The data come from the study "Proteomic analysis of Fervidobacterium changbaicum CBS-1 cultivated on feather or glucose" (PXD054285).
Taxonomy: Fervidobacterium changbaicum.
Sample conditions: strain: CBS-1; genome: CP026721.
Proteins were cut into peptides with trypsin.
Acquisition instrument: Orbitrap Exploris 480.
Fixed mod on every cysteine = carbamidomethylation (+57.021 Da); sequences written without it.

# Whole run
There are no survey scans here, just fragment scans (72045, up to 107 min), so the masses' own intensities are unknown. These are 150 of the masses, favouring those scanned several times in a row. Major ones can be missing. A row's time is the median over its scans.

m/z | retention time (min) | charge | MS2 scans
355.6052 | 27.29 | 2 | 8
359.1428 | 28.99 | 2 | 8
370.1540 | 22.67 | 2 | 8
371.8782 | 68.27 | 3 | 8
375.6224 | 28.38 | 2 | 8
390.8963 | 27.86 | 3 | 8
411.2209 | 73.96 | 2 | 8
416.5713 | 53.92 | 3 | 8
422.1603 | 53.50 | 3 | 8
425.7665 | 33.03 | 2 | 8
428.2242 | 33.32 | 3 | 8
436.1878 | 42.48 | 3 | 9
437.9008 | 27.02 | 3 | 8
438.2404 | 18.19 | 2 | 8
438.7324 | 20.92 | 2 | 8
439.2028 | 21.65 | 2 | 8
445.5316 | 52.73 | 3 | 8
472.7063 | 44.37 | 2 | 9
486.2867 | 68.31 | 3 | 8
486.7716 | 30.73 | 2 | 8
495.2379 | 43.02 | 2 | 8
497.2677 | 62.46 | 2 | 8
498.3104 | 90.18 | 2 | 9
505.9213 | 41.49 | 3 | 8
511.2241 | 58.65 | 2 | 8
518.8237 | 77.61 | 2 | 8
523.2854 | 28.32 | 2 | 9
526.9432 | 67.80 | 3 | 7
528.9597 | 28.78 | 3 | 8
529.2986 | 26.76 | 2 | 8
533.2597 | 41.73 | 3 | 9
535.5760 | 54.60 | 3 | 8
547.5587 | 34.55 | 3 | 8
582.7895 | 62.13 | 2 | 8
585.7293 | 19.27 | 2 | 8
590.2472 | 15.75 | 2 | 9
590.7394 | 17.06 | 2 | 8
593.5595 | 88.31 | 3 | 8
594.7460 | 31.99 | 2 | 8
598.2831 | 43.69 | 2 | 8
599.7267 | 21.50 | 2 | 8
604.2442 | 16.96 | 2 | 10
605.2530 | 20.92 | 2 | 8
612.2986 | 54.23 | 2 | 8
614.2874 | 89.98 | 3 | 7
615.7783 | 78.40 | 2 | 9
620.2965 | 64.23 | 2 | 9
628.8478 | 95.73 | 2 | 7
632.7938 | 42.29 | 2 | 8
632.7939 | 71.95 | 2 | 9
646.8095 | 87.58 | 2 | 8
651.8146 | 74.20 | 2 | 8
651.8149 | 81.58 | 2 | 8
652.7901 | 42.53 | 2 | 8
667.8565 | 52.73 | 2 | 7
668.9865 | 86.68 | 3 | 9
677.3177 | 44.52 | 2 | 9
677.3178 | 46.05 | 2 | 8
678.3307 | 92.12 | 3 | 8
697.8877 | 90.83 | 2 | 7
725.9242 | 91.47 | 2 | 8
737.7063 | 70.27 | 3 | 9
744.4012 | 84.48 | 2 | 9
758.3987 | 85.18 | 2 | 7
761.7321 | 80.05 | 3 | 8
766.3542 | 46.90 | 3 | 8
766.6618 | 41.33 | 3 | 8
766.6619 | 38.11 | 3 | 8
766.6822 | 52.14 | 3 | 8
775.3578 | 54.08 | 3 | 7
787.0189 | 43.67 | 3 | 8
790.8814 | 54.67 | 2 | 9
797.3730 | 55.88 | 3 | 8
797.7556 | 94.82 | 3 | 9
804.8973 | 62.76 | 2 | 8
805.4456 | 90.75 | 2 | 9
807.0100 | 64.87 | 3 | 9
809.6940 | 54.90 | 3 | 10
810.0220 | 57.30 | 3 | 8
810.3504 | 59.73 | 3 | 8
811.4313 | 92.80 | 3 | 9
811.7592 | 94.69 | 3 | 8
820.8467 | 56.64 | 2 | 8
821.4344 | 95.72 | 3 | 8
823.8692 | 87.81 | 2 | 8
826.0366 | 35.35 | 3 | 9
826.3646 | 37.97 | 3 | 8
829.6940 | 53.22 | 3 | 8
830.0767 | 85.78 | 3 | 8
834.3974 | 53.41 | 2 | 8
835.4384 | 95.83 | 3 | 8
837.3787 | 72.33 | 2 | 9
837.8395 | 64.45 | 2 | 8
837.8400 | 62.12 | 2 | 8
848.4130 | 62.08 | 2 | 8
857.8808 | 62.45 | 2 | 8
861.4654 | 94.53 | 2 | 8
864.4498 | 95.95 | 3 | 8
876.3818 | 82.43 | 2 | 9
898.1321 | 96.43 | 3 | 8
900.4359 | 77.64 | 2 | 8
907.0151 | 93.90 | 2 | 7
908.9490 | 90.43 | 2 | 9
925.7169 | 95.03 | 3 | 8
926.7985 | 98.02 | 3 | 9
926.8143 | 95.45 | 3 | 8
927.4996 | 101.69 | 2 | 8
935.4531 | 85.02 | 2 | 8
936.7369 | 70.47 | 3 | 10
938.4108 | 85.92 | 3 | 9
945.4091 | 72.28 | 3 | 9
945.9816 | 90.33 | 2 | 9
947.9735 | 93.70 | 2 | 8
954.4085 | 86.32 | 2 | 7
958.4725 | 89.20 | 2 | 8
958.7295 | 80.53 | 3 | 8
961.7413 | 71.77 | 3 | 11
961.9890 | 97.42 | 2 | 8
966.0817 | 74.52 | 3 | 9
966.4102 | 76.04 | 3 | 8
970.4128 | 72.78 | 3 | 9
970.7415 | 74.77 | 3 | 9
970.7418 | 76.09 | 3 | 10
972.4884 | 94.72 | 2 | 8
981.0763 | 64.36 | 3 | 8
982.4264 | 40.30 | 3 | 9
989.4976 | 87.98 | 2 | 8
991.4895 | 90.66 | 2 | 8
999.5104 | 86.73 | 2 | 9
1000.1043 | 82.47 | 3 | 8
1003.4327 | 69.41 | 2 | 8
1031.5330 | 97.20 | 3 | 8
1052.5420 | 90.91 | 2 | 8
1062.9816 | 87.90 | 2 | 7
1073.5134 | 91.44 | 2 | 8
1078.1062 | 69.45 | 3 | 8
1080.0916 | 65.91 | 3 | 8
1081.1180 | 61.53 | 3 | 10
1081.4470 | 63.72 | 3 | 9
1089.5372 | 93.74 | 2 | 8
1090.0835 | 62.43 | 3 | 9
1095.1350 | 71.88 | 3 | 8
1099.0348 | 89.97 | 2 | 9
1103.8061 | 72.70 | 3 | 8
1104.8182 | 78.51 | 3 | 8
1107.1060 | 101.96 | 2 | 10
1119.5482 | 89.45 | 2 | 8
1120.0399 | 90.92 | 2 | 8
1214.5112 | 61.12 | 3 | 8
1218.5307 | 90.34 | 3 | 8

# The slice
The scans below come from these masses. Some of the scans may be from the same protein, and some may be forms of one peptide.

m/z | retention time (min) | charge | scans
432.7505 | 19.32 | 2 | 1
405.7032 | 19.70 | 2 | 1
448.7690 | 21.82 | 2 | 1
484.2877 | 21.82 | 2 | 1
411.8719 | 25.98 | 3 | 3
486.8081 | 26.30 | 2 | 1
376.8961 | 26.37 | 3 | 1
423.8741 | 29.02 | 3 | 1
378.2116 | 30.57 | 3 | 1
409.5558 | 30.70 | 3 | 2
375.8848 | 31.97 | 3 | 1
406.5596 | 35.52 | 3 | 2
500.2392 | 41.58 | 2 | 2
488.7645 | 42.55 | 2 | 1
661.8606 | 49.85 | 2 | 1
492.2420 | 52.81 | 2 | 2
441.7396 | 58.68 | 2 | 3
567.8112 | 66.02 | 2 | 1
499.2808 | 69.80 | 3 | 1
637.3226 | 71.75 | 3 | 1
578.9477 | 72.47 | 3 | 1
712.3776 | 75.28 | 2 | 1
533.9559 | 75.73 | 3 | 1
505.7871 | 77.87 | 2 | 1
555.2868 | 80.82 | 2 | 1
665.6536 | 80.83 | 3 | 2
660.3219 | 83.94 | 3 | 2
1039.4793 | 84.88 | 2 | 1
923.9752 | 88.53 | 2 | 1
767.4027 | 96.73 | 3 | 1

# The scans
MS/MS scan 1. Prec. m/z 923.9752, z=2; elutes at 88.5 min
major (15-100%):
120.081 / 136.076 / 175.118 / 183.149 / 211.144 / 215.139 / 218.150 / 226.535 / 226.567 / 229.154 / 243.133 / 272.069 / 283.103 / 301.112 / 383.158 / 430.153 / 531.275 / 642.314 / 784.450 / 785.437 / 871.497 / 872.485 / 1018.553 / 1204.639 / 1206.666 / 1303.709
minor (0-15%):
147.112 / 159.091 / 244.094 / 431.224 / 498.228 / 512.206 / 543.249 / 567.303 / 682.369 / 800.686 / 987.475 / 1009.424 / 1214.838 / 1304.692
Annotation:
y_1 +K	147.11
y_2 +A	218.15
y_7	784.45
y_8 +S	871.50
y_9 +F	1018.55
y_10 +W	1204.64
y_11 +V	1303.71
b_2 +IE	243.13
b_5 +GNE	543.25
b_6 +V	642.31
a_2	215.14
internal EGN-H2O	283.10
internal EGN	301.11
Imm-F	120.08
Imm-W	159.09
Putative peptide: IEGNEVWFSPNLEIAK via the M+1 peak, probability 99%

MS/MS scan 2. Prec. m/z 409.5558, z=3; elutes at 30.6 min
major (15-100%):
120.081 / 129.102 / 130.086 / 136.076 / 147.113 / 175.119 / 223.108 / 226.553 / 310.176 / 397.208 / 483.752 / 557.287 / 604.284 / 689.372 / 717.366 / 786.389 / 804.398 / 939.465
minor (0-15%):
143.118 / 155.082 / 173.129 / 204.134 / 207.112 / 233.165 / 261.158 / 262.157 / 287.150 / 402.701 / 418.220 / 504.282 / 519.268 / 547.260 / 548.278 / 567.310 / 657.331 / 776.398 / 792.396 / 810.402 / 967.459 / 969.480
Annotation:
y_1 +K	147.11
y_2 +Y	310.18
y_3 +S	397.21
y_5 +GI	567.31
y_7 +NE	810.40
y_8^2+ +R	483.75
y_9^2+ +F	557.29
b_2 +IF	261.16
b_6	717.37
y_1-H2O	129.10
y_1-NH3	130.09
y_9-H2O^2+	548.28
a_2	233.17
a_6	689.37
internal FRN	418.22
internal FRNE	547.26
Imm-F	120.08
Imm-Y	136.08
Putative peptide: IFRNEGISYK, probability 99%

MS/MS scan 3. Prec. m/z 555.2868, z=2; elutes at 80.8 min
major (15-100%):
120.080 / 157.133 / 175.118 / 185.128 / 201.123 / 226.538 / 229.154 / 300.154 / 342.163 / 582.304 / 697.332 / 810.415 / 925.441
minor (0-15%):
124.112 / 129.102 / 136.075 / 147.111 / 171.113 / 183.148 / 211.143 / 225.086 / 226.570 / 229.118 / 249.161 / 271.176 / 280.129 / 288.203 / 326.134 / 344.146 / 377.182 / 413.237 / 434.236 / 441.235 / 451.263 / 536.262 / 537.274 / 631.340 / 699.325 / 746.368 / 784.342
Annotation:
y_1 +R	175.12
y_2 +L	288.20
y_3 +Y	451.26
y_4 +M	582.30
y_5 +D	697.33
y_6 +I	810.42
y_7 +D	925.44
b_2 +AL	185.13
b_3 +D	300.15
b_4 +I	413.24
y_2-NH3	271.18
y_3-NH3	434.24
a_2	157.13
internal LD-CO	201.12
internal LD	229.12
internal DID	344.15
Imm-Y	136.08
Putative peptide: ALDIDMYLR, probability 99%

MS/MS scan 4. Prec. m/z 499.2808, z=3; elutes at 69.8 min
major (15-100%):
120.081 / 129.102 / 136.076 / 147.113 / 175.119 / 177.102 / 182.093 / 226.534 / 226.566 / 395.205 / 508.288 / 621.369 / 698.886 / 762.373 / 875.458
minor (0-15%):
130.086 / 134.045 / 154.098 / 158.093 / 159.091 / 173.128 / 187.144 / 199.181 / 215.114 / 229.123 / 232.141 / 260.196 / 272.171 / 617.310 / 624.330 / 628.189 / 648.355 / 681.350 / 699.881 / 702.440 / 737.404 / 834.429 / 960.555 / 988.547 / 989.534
Annotation:
y_1 +R	175.12
y_2 +G	232.14
y_3 +Y	395.21
y_4 +I	508.29
y_5 +I	621.37
y_10^2+	648.36
y_11^2+ +T	698.89
b_6	762.37
b_7 +L	875.46
b_8 +I	988.55
y_1-NH3	158.09
y_2-NH3	215.11
b_10-NH3^2+	624.33
a_2	173.13
a_8	960.56
Imm-F	120.08
Imm-Y	136.08
Putative peptide: VTERFELIIYGR, probability 99%

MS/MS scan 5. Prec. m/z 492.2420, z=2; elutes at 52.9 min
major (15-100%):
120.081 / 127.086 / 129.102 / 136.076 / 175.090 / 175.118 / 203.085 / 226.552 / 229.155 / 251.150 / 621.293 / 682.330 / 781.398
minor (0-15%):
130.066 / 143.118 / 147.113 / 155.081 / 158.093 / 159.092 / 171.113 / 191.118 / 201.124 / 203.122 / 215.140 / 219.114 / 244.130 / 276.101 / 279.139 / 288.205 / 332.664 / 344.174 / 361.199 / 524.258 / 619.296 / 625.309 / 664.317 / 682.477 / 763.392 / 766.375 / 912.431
Annotation:
y_1 +R	175.12
y_2 +W	361.20
y_3 +Y	524.26
y_4 +T	625.31
y_5 +G	682.33
y_6 +V	781.40
y_7 +M	912.43
b_2 +AM	203.09
y_1-NH3	158.09
y_2-NH3	344.17
y_5-H2O	664.32
y_5-H2O^2+	332.66
y_6-H2O	763.39
a_2	175.09
Imm-Y	136.08
Imm-W	159.09
Putative peptide: AMVGTYWR, probability 99%

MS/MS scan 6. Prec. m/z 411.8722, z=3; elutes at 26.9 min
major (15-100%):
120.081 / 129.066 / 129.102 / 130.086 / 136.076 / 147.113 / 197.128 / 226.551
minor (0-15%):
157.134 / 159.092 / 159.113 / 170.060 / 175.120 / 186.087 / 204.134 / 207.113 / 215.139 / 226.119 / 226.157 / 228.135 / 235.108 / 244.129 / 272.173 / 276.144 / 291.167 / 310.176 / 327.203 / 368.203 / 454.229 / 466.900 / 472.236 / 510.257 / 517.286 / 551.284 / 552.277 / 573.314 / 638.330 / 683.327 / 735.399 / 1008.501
Annotation:
y_1 +K	147.11
y_2 +G	204.13
y_3 +S	291.17
y_4 +Y	454.23
y_5 +P	551.28
y_5^2+	276.14
b_3 +WRE	472.24
b_5 +PN	683.33
y_1-H2O	129.10
y_1-NH3	130.09
Imm-Y	136.08
Imm-W	159.09
Putative peptide: WREPNPYSGK, probability 99%

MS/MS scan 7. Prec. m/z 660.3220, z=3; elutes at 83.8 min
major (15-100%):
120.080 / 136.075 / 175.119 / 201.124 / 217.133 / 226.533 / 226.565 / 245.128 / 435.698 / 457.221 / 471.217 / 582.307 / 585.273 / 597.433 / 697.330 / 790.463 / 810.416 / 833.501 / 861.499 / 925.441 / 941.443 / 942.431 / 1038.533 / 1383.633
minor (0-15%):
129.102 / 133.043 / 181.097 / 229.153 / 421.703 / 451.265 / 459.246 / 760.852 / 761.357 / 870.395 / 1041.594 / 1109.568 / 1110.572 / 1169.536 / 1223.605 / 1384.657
Against scan 3, this peptide measures about 869.39 Da heavier. Shared peaks include that scan's y_1, y_3, y_4, y_5, y_6 and y_7. Moved by the same mass: scan 3's b_3 to 1169.54 (b_10 here).
Annotation:
y_1 +R	175.12
y_3 +YL	451.27
y_4 +M	582.31
y_5 +D	697.33
y_6 +I	810.42
y_7 +D	925.44
y_8 +L	1038.53
y_9 +A	1109.57
y_10 +N	1223.61
y_11 +C	1383.63
y_12^2+ +H	760.85
b_2 +PF	245.13
b_7	870.40
b_7^2+	435.70
b_8^2+ +A	471.22
b_10 +LD	1169.54
b_10^2+	585.27
a_2	217.13
Imm-F	120.08
Imm-C(cam)	133.04
Imm-Y	136.08
y_12^2+ M+1	761.36
y_9 M+1	1110.57
Putative peptide: PFITHCNALDIDMYLR, probability 99%

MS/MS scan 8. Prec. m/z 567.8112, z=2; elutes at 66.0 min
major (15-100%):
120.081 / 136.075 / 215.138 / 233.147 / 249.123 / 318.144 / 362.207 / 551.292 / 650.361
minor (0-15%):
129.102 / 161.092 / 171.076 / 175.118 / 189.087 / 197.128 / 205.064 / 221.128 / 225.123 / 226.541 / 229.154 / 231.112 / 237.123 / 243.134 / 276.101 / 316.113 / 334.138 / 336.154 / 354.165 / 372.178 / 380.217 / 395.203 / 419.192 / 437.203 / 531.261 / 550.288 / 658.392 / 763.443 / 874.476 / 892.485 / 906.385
Annotation:
y_1 +R	175.12
y_3 +GY	395.20
y_5 +GV	551.29
y_6 +V	650.36
y_7 +I	763.44
y_8 +E	892.49
b_2 +EL	243.13
b_3 +E	372.18
y_8-H2O	874.48
b_2-H2O	225.12
b_3-H2O	354.17
a_2	215.14
Imm-Y	136.08
Putative peptide: ELEIVGVGYR, probability 99%

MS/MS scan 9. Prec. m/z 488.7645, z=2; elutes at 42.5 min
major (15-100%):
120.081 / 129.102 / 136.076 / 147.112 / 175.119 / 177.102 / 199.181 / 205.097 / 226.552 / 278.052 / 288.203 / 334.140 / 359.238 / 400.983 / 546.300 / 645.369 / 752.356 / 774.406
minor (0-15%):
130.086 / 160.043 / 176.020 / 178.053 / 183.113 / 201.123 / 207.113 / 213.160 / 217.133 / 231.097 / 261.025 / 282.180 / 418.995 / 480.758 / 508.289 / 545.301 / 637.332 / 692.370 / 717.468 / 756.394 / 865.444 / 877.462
Annotation:
y_1 +R	175.12
y_2 +I	288.20
y_5 +AAD	545.30
y_6 +F	692.37
y_8 +GQ	877.46
a_2	129.10
Imm-F	120.08
Putative peptide: VGQFAADIR, probability 98%

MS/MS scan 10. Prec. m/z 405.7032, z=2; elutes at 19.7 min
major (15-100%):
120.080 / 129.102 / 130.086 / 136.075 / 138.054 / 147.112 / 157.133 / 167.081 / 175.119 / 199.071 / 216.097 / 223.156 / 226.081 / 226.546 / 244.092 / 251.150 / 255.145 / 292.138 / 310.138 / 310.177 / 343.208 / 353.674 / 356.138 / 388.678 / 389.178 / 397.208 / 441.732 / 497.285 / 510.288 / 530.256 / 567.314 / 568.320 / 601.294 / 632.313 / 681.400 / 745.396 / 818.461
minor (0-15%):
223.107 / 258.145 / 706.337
Against scan 2, the neutral mass is about 416.25 Da lighter. Recurring here: scan 2's y_1, y_2, y_3 and y_5.
Annotation:
y_1 +K	147.11
y_2 +Y	310.18
y_3 +S	397.21
y_4 +I	510.29
y_5 +G	567.31
b_2 +NE	244.09
y_1-H2O	129.10
y_1-NH3	130.09
b_2-H2O	226.08
a_2	216.10
internal GIS	258.15
Imm-Y	136.08
Putative peptide: NEGISYK, probability 99%

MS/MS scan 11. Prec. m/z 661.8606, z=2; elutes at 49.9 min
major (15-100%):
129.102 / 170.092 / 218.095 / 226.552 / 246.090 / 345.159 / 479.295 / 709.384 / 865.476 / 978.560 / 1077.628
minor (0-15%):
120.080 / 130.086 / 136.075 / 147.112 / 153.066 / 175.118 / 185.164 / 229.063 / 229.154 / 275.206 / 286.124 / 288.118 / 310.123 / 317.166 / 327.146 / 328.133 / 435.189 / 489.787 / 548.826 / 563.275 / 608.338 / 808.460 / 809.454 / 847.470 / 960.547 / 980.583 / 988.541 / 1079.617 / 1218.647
Annotation:
y_1 +K	147.11
y_2 +K	275.21
y_4 +GF	479.30
y_5 +E	608.34
y_6 +T	709.38
y_7 +V	808.46
y_8 +G	865.48
y_9 +I	978.56
y_9^2+	489.79
y_10 +V	1077.63
b_2 +NM	246.09
b_3 +V	345.16
y_1-H2O	129.10
y_1-NH3	130.09
y_8-H2O	847.47
y_9-H2O	960.55
b_2-NH3	229.06
b_3-H2O	327.15
b_3-NH3	328.13
a_2	218.10
a_3	317.17
internal TEG	288.12
internal TEGF	435.19
Imm-F	120.08
Putative peptide: NMVIGVTEGFKK, probability 99%

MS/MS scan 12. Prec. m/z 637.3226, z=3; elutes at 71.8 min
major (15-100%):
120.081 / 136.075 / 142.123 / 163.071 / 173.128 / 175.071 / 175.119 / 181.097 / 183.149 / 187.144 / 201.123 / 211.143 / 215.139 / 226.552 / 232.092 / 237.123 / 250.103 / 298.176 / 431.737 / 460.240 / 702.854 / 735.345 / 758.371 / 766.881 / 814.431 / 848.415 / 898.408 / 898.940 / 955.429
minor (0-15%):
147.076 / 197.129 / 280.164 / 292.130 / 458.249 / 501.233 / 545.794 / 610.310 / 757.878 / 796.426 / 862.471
Annotation:
y_1 +R	175.12
y_3 +PW	458.25
y_6 +FTR	862.47
y_6^2+	431.74
y_8^2+ +ID	545.79
y_9^2+ +E	610.31
y_11^2+ +GQ	702.85
y_12^2+ +Q	766.88
y_13^2+ +Y	848.42
y_14^2+ +T	898.94
b_2 +IT	215.14
y_12-H2O^2+	757.88
y_12-NH3^2+	758.37
b_2-H2O	197.13
a_2	187.14
internal YQ	292.13
Imm-F	120.08
Imm-Y	136.08
Putative peptide: ITYQGQEIDFTRPWR, probability 99%

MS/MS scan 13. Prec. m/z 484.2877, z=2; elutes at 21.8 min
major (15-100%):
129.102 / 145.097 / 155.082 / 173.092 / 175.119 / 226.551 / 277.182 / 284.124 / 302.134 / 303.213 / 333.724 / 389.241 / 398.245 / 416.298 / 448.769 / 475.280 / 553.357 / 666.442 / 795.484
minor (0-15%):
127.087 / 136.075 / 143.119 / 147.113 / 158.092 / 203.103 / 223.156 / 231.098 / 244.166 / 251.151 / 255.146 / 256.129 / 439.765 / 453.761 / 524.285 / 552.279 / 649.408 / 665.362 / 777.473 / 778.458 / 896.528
Annotation:
y_1 +R	175.12
y_2 +K	303.21
y_3 +L	416.30
y_4 +H	553.36
y_4^2+	277.18
y_5 +L	666.44
y_5^2+	333.72
y_6 +E	795.48
y_6^2+	398.25
y_7 +T	896.53
y_7^2+	448.77
b_2 +AT	173.09
b_3 +E	302.13
b_5 +LH	552.28
b_6 +L	665.36
y_1-NH3	158.09
y_5-NH3	649.41
y_6-H2O	777.47
y_6-NH3	778.46
y_6-H2O^2+	389.24
y_7-H2O^2+	439.77
b_2-H2O	155.08
b_3-H2O	284.12
a_2	145.10
a_5	524.29
prec-H2O^2+	475.28
internal TE-CO	203.10
internal LH-CO	223.16
internal TE	231.10
internal LH	251.15
Putative peptide: ATELHLKR, probability 99%

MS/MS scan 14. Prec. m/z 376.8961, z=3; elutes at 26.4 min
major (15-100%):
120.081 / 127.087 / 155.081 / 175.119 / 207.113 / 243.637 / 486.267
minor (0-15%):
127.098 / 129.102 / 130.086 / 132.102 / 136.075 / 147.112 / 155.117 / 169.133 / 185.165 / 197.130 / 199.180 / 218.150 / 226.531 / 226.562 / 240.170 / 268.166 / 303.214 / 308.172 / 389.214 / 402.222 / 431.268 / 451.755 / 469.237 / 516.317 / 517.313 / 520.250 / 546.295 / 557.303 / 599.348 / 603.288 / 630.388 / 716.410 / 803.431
Annotation:
y_1 +R	175.12
y_3 +KQ	431.27
y_4 +D	546.30
y_6 +GI	716.41
y_7 +S	803.43
y_7^2+	402.22
y_8^2+ +V	451.76
a_2	199.18
Putative peptide: IIVSGIDKQR, probability 90%

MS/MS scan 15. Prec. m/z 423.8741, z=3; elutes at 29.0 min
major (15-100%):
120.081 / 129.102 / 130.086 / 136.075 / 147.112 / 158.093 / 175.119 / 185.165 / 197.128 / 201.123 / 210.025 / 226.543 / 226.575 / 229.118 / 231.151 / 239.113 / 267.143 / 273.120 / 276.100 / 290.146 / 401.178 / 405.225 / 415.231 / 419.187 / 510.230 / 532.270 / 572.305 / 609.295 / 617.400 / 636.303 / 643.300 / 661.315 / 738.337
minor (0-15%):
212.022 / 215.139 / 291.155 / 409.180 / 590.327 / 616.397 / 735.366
Annotation:
y_1 +R	175.12
y_2 +D	290.15
y_3 +E	419.19
y_4 +I	532.27
y_5 +E	661.32
b_2 +TH	239.11
b_5 +GVD	510.23
b_6 +V	609.30
b_7 +E	738.34
y_1-NH3	158.09
y_2-NH3	273.12
y_3-H2O	401.18
y_5-H2O	643.30
internal VE-CO	201.12
internal VE	229.12
internal HGVD	409.18
Putative peptide: THGVDVEIEDR, probability 99%

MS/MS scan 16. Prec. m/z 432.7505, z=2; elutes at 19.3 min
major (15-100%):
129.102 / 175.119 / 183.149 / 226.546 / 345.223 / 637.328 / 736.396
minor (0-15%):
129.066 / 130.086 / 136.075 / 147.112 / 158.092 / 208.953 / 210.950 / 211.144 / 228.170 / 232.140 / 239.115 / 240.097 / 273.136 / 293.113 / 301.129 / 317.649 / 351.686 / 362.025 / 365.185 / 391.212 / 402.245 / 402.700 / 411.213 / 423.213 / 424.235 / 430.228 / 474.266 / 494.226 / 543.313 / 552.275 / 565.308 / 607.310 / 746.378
Annotation:
y_1 +R	175.12
y_2 +G	232.14
y_3 +I	345.22
y_4 +E	474.27
y_5 +Y	637.33
y_6 +V	736.40
b_2 +KV	228.17
y_1-NH3	158.09
b_2-NH3	211.14
prec-NH3^2+	424.24
internal YE	293.11
Imm-Y	136.08
Putative peptide: KVYEIGR, probability 99%

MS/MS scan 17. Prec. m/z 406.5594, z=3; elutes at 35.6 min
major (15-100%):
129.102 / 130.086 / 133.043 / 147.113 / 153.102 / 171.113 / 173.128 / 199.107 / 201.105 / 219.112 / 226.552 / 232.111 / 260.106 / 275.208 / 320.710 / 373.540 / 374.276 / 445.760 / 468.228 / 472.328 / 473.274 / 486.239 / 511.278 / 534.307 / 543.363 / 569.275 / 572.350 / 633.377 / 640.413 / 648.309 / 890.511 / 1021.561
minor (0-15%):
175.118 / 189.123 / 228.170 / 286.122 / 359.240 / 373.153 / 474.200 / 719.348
Annotation: -
Putative peptide: unknown
Several fragments fit a peptide of similar m/z: TPMGSLVCVKK (3+), giving y_1 147.11, b_2 199.11, y_2 275.21, y_3 374.28, b_5 474.20, y_4 534.31, y_5 633.38, y_8 890.51

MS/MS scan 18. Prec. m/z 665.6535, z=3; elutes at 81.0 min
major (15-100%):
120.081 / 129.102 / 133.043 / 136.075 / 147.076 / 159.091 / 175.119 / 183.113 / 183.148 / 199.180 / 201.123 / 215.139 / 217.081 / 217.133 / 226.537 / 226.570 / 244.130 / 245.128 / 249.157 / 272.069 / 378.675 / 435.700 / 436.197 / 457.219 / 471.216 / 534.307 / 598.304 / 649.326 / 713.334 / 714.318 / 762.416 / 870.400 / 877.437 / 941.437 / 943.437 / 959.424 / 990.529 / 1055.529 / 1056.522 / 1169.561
Relative to scan 7, the neutral mass is about 15.99 Da heavier. Shared peaks include scan 7's b_2, b_7, b_7^2+, b_8^2+, b_10 and y_1. Moved by the same mass: that scan's y_4 to 598.30, y_5 to 713.33.
Annotation:
y_1 +R	175.12
y_4 +M[Oxidation]YL	598.30
y_5 +D	713.33
b_2 +PF	245.13
b_6^2+	378.68
b_7 +N	870.40
b_7^2+	435.70
b_8 +A	941.44
b_8^2+	471.22
b_10 +LD	1169.56
y_4-CH4SO	534.31
y_6-CH4SO	762.42
y_7-CH4SO	877.44
y_8-CH4SO	990.53
a_2	217.13
Imm-F	120.08
Imm-C(cam)	133.04
Imm-Y	136.08
b_7^2+ M+1	436.20
Putative peptide: PFITHCNALDIDM[Oxidation]YLR, probability 99%

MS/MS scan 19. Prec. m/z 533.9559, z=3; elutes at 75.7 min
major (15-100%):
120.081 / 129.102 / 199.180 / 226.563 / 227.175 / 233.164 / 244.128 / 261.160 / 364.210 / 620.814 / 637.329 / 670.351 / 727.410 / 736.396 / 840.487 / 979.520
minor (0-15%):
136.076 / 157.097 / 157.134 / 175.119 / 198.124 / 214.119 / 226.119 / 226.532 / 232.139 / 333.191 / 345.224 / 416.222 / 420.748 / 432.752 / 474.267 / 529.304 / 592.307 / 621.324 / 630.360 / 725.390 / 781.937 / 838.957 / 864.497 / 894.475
Compared with scan 16, the neutral mass is about 735.36 Da heavier. The peaks in common include that scan's y_1, y_2, y_3, y_5 and y_6.
Annotation:
y_1 +R	175.12
y_2 +G	232.14
y_3 +I	345.22
y_5 +YE	637.33
y_6 +V	736.40
y_7 +K	864.50
y_7^2+	432.75
y_8 +D	979.52
y_10^2+ +GF	592.31
y_11^2+ +G	620.81
y_12^2+ +V	670.35
b_2 +FI	261.16
b_5 +VGG	474.27
a_2	233.16
internal VG-CO	129.10
internal VG	157.10
internal VGG	214.12
internal DK	244.13
Imm-F	120.08
Imm-Y	136.08
Putative peptide: FIVGGFDKVYEIGR, probability 99%

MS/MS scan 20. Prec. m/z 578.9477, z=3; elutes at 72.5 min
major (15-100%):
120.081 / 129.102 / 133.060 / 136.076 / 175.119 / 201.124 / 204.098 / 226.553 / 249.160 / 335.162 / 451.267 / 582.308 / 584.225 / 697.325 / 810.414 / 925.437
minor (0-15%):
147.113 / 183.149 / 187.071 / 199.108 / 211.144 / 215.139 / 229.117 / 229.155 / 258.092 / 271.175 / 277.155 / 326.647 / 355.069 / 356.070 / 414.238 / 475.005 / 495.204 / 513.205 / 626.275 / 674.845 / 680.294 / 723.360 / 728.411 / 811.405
Compared with scan 7, this peptide measures about 244.12 Da lighter. The peaks in common include scan 7's y_1, y_3, y_4, y_5 and y_6. Moved by the same mass: that scan's b_7 to 626.28 (b_5 here).
Annotation:
y_1 +R	175.12
y_3 +YL	451.27
y_4 +M	582.31
y_5 +D	697.33
y_6 +I	810.41
b_2 +IT	215.14
b_5 +HCN	626.28
b_8 +ALD	925.44
y_2-NH3	271.18
b_6-NH3	680.29
internal LD-CO	201.12
internal LD	229.12
internal YL-CO	249.16
internal YL	277.16
Imm-Y	136.08
Putative peptide: ITHCNALDIDMYLR, probability 99%

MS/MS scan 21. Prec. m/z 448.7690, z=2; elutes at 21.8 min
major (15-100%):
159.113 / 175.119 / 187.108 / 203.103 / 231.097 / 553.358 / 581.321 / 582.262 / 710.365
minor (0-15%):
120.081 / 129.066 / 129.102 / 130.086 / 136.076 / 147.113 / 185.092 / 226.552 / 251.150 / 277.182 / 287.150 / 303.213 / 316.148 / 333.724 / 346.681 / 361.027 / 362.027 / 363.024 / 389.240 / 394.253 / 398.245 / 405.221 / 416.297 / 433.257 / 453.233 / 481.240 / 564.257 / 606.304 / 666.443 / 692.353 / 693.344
Compared with scan 13, this peptide measures about 71.04 Da lighter. The peaks in common include scan 13's y_1, y_2, y_3, y_4, y_4^2+, y_5, y_5^2+ and y_6^2+. Shifted by that mass: that scan's b_3 to 231.10 (b_2 here), b_5 to 481.24 (b_4 here).
Annotation:
y_1 +R	175.12
y_2 +K	303.21
y_3 +L	416.30
y_4 +H	553.36
y_4^2+	277.18
y_5 +L	666.44
y_5^2+	333.72
y_6^2+ +E	398.25
b_2 +TE	231.10
b_4 +LH	481.24
y_6-H2O^2+	389.24
a_2	203.10
Putative peptide: TELHLKR, probability 99%

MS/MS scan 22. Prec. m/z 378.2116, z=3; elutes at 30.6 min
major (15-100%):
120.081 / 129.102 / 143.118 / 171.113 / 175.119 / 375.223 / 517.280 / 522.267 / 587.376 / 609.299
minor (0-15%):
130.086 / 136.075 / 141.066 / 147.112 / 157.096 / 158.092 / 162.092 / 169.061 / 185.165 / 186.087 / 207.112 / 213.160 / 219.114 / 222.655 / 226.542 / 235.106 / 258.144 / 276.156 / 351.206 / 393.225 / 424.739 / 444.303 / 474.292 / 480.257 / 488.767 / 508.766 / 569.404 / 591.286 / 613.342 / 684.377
Annotation:
y_1 +R	175.12
y_3 +IR	444.30
y_3^2+	222.66
y_6^2+ +AAD	351.21
y_7^2+ +F	424.74
y_8^2+ +Q	488.77
y_9^2+ +G	517.28
b_2 +VG	157.10
y_1-NH3	158.09
y_5-NH3	613.34
y_6-NH3	684.38
y_8-NH3^2+	480.26
y_9-NH3^2+	508.77
a_2	129.10
internal GQ	186.09
internal FA	219.11
Imm-F	120.08
Putative peptide: VGQFAADIRR, probability 99%

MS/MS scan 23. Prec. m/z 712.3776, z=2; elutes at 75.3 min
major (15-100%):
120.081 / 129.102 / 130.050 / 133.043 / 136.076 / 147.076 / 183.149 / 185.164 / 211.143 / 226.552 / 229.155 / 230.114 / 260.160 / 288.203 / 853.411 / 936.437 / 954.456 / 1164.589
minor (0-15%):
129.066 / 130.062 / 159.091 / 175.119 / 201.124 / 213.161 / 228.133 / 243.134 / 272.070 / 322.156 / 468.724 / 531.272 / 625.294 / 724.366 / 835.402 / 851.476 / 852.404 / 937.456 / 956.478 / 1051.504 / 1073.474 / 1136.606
Annotation:
y_1 +Q	147.08
y_2 +L	260.16
b_5	625.29
b_6 +V	724.37
b_7 +E	853.41
b_8 +T	954.46
b_9 +P	1051.50
b_10 +I	1164.59
y_1-H2O	129.07
y_1-NH3	130.05
y_2-NH3	243.13
b_7-H2O	835.40
b_8-H2O	936.44
b_8-H2O^2+	468.72
internal PI-CO	183.15
internal PI	211.14
Imm-F	120.08
Imm-Y	136.08
Putative peptide: KGFYEVETPILQ, probability 99%

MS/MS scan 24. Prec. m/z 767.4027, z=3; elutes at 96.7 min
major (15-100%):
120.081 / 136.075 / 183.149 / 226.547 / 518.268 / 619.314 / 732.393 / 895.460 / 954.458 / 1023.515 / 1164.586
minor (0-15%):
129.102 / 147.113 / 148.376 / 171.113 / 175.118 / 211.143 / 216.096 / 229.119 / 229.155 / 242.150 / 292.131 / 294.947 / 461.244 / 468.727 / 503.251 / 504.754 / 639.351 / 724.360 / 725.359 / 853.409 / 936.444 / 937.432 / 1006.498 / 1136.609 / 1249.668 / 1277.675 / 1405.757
Against scan 23, this peptide measures about 876.45 Da heavier. The peaks in common include that scan's b_6, b_7, b_8 and b_10. Moved by the same mass: that scan's y_1 to 1023.52 (y_10 here), y_2 to 1136.61 (y_11 here).
Annotation:
y_1 +R	175.12
y_5	461.24
y_6 +G	518.27
y_7 +T	619.31
y_8 +L	732.39
y_9 +Y	895.46
y_10 +Q	1023.52
y_11 +L	1136.61
y_12 +I	1249.67
b_6	724.36
b_7 +E	853.41
b_8 +T	954.46
b_10 +PI	1164.59
b_11 +L	1277.68
b_11^2+	639.35
b_12 +Q	1405.76
y_10-NH3	1006.50
y_10-H2O^2+	503.25
b_8-H2O	936.44
b_8-NH3	937.43
b_8-H2O^2+	468.73
internal PI-CO	183.15
internal PI	211.14
internal TGG	216.10
internal EV	229.12
internal LQ	242.15
Imm-F	120.08
Imm-Y	136.08
Putative peptide: KGFYEVETPILQYLTGGASAR, probability 99%

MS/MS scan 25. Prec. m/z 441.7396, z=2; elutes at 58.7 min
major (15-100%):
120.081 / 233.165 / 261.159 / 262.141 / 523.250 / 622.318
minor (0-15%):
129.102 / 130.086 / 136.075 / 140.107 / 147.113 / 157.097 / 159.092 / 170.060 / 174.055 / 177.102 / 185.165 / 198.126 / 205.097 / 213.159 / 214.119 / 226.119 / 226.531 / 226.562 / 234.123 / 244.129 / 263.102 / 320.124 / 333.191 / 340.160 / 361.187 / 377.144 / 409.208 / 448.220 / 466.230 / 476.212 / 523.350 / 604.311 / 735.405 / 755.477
Relative to scan 19, this peptide measures about 717.38 Da lighter. Shared peaks include that scan's b_2. Moved by the same mass: scan 19's y_7 to 147.11 (y_1 here), y_8 to 262.14 (y_2 here).
Annotation:
y_1 +K	147.11
y_2 +D	262.14
y_3 +F	409.21
y_4 +G	466.23
y_5 +G	523.25
y_6 +V	622.32
y_7 +I	735.41
b_2 +FI	261.16
y_1-H2O	129.10
y_1-NH3	130.09
y_2-H2O	244.13
y_4-H2O	448.22
y_6-H2O	604.31
a_2	233.17
internal VG	157.10
internal GF-CO	177.10
internal IV-CO	185.17
internal GF	205.10
internal IV	213.16
internal VGG	214.12
internal FD	263.10
internal GFD	320.12
internal VGGF	361.19
internal GGFD	377.14
Imm-F	120.08
Putative peptide: FIVGGFDK, probability 99%

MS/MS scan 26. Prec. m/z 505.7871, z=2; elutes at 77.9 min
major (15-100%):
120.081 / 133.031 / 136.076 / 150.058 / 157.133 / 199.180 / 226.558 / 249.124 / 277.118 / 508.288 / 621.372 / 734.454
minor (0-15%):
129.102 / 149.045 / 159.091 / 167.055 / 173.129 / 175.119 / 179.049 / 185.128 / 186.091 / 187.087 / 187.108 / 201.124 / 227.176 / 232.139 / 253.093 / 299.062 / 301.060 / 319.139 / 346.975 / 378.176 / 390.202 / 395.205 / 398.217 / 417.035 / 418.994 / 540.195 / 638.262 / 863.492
Against scan 4, the neutral mass is about 485.26 Da lighter. Shared peaks include that scan's y_1, y_2, y_3, y_4 and y_5. Shifted by that mass: that scan's b_6 to 277.12 (b_2 here), b_7 to 390.20 (b_3 here).
Annotation:
y_1 +R	175.12
y_2 +G	232.14
y_3 +Y	395.21
y_4 +I	508.29
y_5 +I	621.37
y_6 +L	734.45
y_7 +E	863.49
b_2 +FE	277.12
b_3 +L	390.20
y_3-NH3	378.18
a_2	249.12
internal LI-CO	199.18
internal LI	227.18
Imm-F	120.08
Imm-Y	136.08
Putative peptide: FELIIYGR, probability 99%

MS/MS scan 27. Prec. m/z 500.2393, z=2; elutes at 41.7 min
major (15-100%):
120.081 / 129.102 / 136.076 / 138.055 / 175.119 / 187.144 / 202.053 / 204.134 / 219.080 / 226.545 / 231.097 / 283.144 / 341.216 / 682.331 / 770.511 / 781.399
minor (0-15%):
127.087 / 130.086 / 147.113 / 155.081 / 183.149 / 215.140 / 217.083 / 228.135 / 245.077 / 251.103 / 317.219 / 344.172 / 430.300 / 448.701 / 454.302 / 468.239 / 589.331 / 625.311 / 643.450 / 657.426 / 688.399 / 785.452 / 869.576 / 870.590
Relative to scan 5, the neutral mass is about 15.99 Da heavier. The peaks in common include scan 5's y_1, y_4, y_5 and y_6. Moved by the same mass: that scan's b_2 to 219.08.
Annotation:
y_1 +R	175.12
y_4 +TYW	625.31
y_5 +G	682.33
y_6 +V	781.40
b_2 +AM[Oxidation]	219.08
y_2-NH3	344.17
b_2-CH4SO	155.08
prec-CH4SO^2+	468.24
Imm-Y	136.08
Putative peptide: AM[Oxidation]VGTYWR, probability 99%

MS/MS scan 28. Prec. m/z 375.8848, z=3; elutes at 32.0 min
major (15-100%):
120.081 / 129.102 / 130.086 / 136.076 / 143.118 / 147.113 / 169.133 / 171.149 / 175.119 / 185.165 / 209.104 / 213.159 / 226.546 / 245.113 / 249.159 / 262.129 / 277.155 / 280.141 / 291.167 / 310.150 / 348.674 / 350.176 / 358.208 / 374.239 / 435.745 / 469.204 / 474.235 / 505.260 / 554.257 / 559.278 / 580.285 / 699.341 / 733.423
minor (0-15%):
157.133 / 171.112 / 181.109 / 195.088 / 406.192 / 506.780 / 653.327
Annotation:
y_1 +K	147.11
y_3 +NI	374.24
y_6 +PYV	733.42
y_7^2+ +H	435.75
y_9^2+ +AA	506.78
y_1-H2O	129.10
y_1-NH3	130.09
a_2	157.13
Imm-Y	136.08
Putative peptide: LAAHPYVNIK, probability 90%

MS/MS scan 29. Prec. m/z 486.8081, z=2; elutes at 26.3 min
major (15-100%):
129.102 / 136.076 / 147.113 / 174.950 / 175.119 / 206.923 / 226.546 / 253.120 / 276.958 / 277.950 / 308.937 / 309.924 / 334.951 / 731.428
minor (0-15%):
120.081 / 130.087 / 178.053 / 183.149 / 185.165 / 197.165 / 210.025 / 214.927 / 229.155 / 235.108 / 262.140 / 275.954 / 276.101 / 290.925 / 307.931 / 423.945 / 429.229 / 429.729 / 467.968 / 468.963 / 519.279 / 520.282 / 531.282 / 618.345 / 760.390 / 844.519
Annotation:
y_1 +K	147.11
y_2 +D	262.14
y_5 +SGI	519.28
y_6 +V	618.35
y_7 +I	731.43
y_8 +I	844.52
y_1-H2O	129.10
y_1-NH3	130.09
Putative peptide: KIIVSGIDK, probability 99%

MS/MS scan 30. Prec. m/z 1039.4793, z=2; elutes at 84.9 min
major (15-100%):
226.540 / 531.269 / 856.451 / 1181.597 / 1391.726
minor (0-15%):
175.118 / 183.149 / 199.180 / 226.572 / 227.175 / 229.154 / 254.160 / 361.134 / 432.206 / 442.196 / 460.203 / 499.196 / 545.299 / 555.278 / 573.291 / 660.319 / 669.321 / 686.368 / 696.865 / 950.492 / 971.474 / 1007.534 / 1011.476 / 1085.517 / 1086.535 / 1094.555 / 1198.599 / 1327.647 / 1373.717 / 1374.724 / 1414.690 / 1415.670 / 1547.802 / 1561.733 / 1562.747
Annotation:
y_1 +R	175.12
y_4 +QLE	545.30
y_5 +D	660.32
y_7 +PV	856.45
y_8 +D	971.47
y_9 +N	1085.52
y_10 +L	1198.60
y_11 +E	1327.65
y_12 +S	1414.69
y_13 +F	1561.73
y_10-NH3	1181.60
b_5-H2O	499.20
y_13 M+1	1562.75
Putative peptide: EMANAFSELNDPVDQLER, probability 99%

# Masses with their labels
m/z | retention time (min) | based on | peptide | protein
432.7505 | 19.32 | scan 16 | KVYEIGR | lysS
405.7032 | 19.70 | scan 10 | NEGISYK | lysS
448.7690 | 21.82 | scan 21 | TELHLKR | lysS
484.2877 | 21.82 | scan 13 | ATELHLKR | lysS
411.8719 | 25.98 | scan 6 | WREPNPYSGK | rplF
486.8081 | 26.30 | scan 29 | KIIVSGIDK | rplF
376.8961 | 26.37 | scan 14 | IIVSGIDKQR | rplF
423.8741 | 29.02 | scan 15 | THGVDVEIEDR | lysS
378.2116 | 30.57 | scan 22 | VGQFAADIRR | rplF
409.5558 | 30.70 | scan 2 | IFRNEGISYK | lysS
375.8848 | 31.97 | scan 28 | LAAHPYVNIK | rplF
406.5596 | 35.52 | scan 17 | unknown | -
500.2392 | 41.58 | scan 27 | AM[Oxidation]VGTYWR | rplF
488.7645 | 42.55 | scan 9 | VGQFAADIR | rplF
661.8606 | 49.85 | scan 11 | NMVIGVTEGFKK | rplF
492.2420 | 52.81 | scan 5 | AMVGTYWR | rplF
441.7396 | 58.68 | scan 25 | FIVGGFDK | lysS
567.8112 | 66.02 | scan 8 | ELEIVGVGYR | rplF
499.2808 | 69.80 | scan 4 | VTERFELIIYGR | lysS
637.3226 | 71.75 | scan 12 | ITYQGQEIDFTRPWR | lysS
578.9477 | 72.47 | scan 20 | ITHCNALDIDMYLR | lysS
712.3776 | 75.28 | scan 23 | KGFYEVETPILQ | lysS
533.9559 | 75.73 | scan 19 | FIVGGFDKVYEIGR | lysS
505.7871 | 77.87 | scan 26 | FELIIYGR | lysS
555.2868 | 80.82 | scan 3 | ALDIDMYLR | lysS
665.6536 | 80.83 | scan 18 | PFITHCNALDIDM[Oxidation]YLR | lysS
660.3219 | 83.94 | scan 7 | PFITHCNALDIDMYLR | lysS
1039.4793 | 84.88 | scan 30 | EMANAFSELNDPVDQLER | lysS
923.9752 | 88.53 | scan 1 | IEGNEVWFSPNLEIAK via the M+1 peak | rplF
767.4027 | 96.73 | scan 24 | KGFYEVETPILQYLTGGASAR | lysS

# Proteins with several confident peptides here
- Scans 1, 5, 6, 8, 9, 11, 14, 22, 27, 28 and 29: 10 peptides of Large ribosomal subunit protein uL6 (rplF, A0ABX5QRQ6). These scans cover residues 35-60, 70-77, 81-102 and 137-167 of its 184 residues.
- Scans 2, 3, 4, 7, 10, 12, 13, 15, 16, 18, 19, 20, 21, 23, 24, 25, 26 and 30: 17 peptides of Lysine--tRNA ligase (lysS, A0AAE6CDX0). These scans cover residues 185-221, 223-254, 295-309, 339-349 and 390-419 of its 505 residues.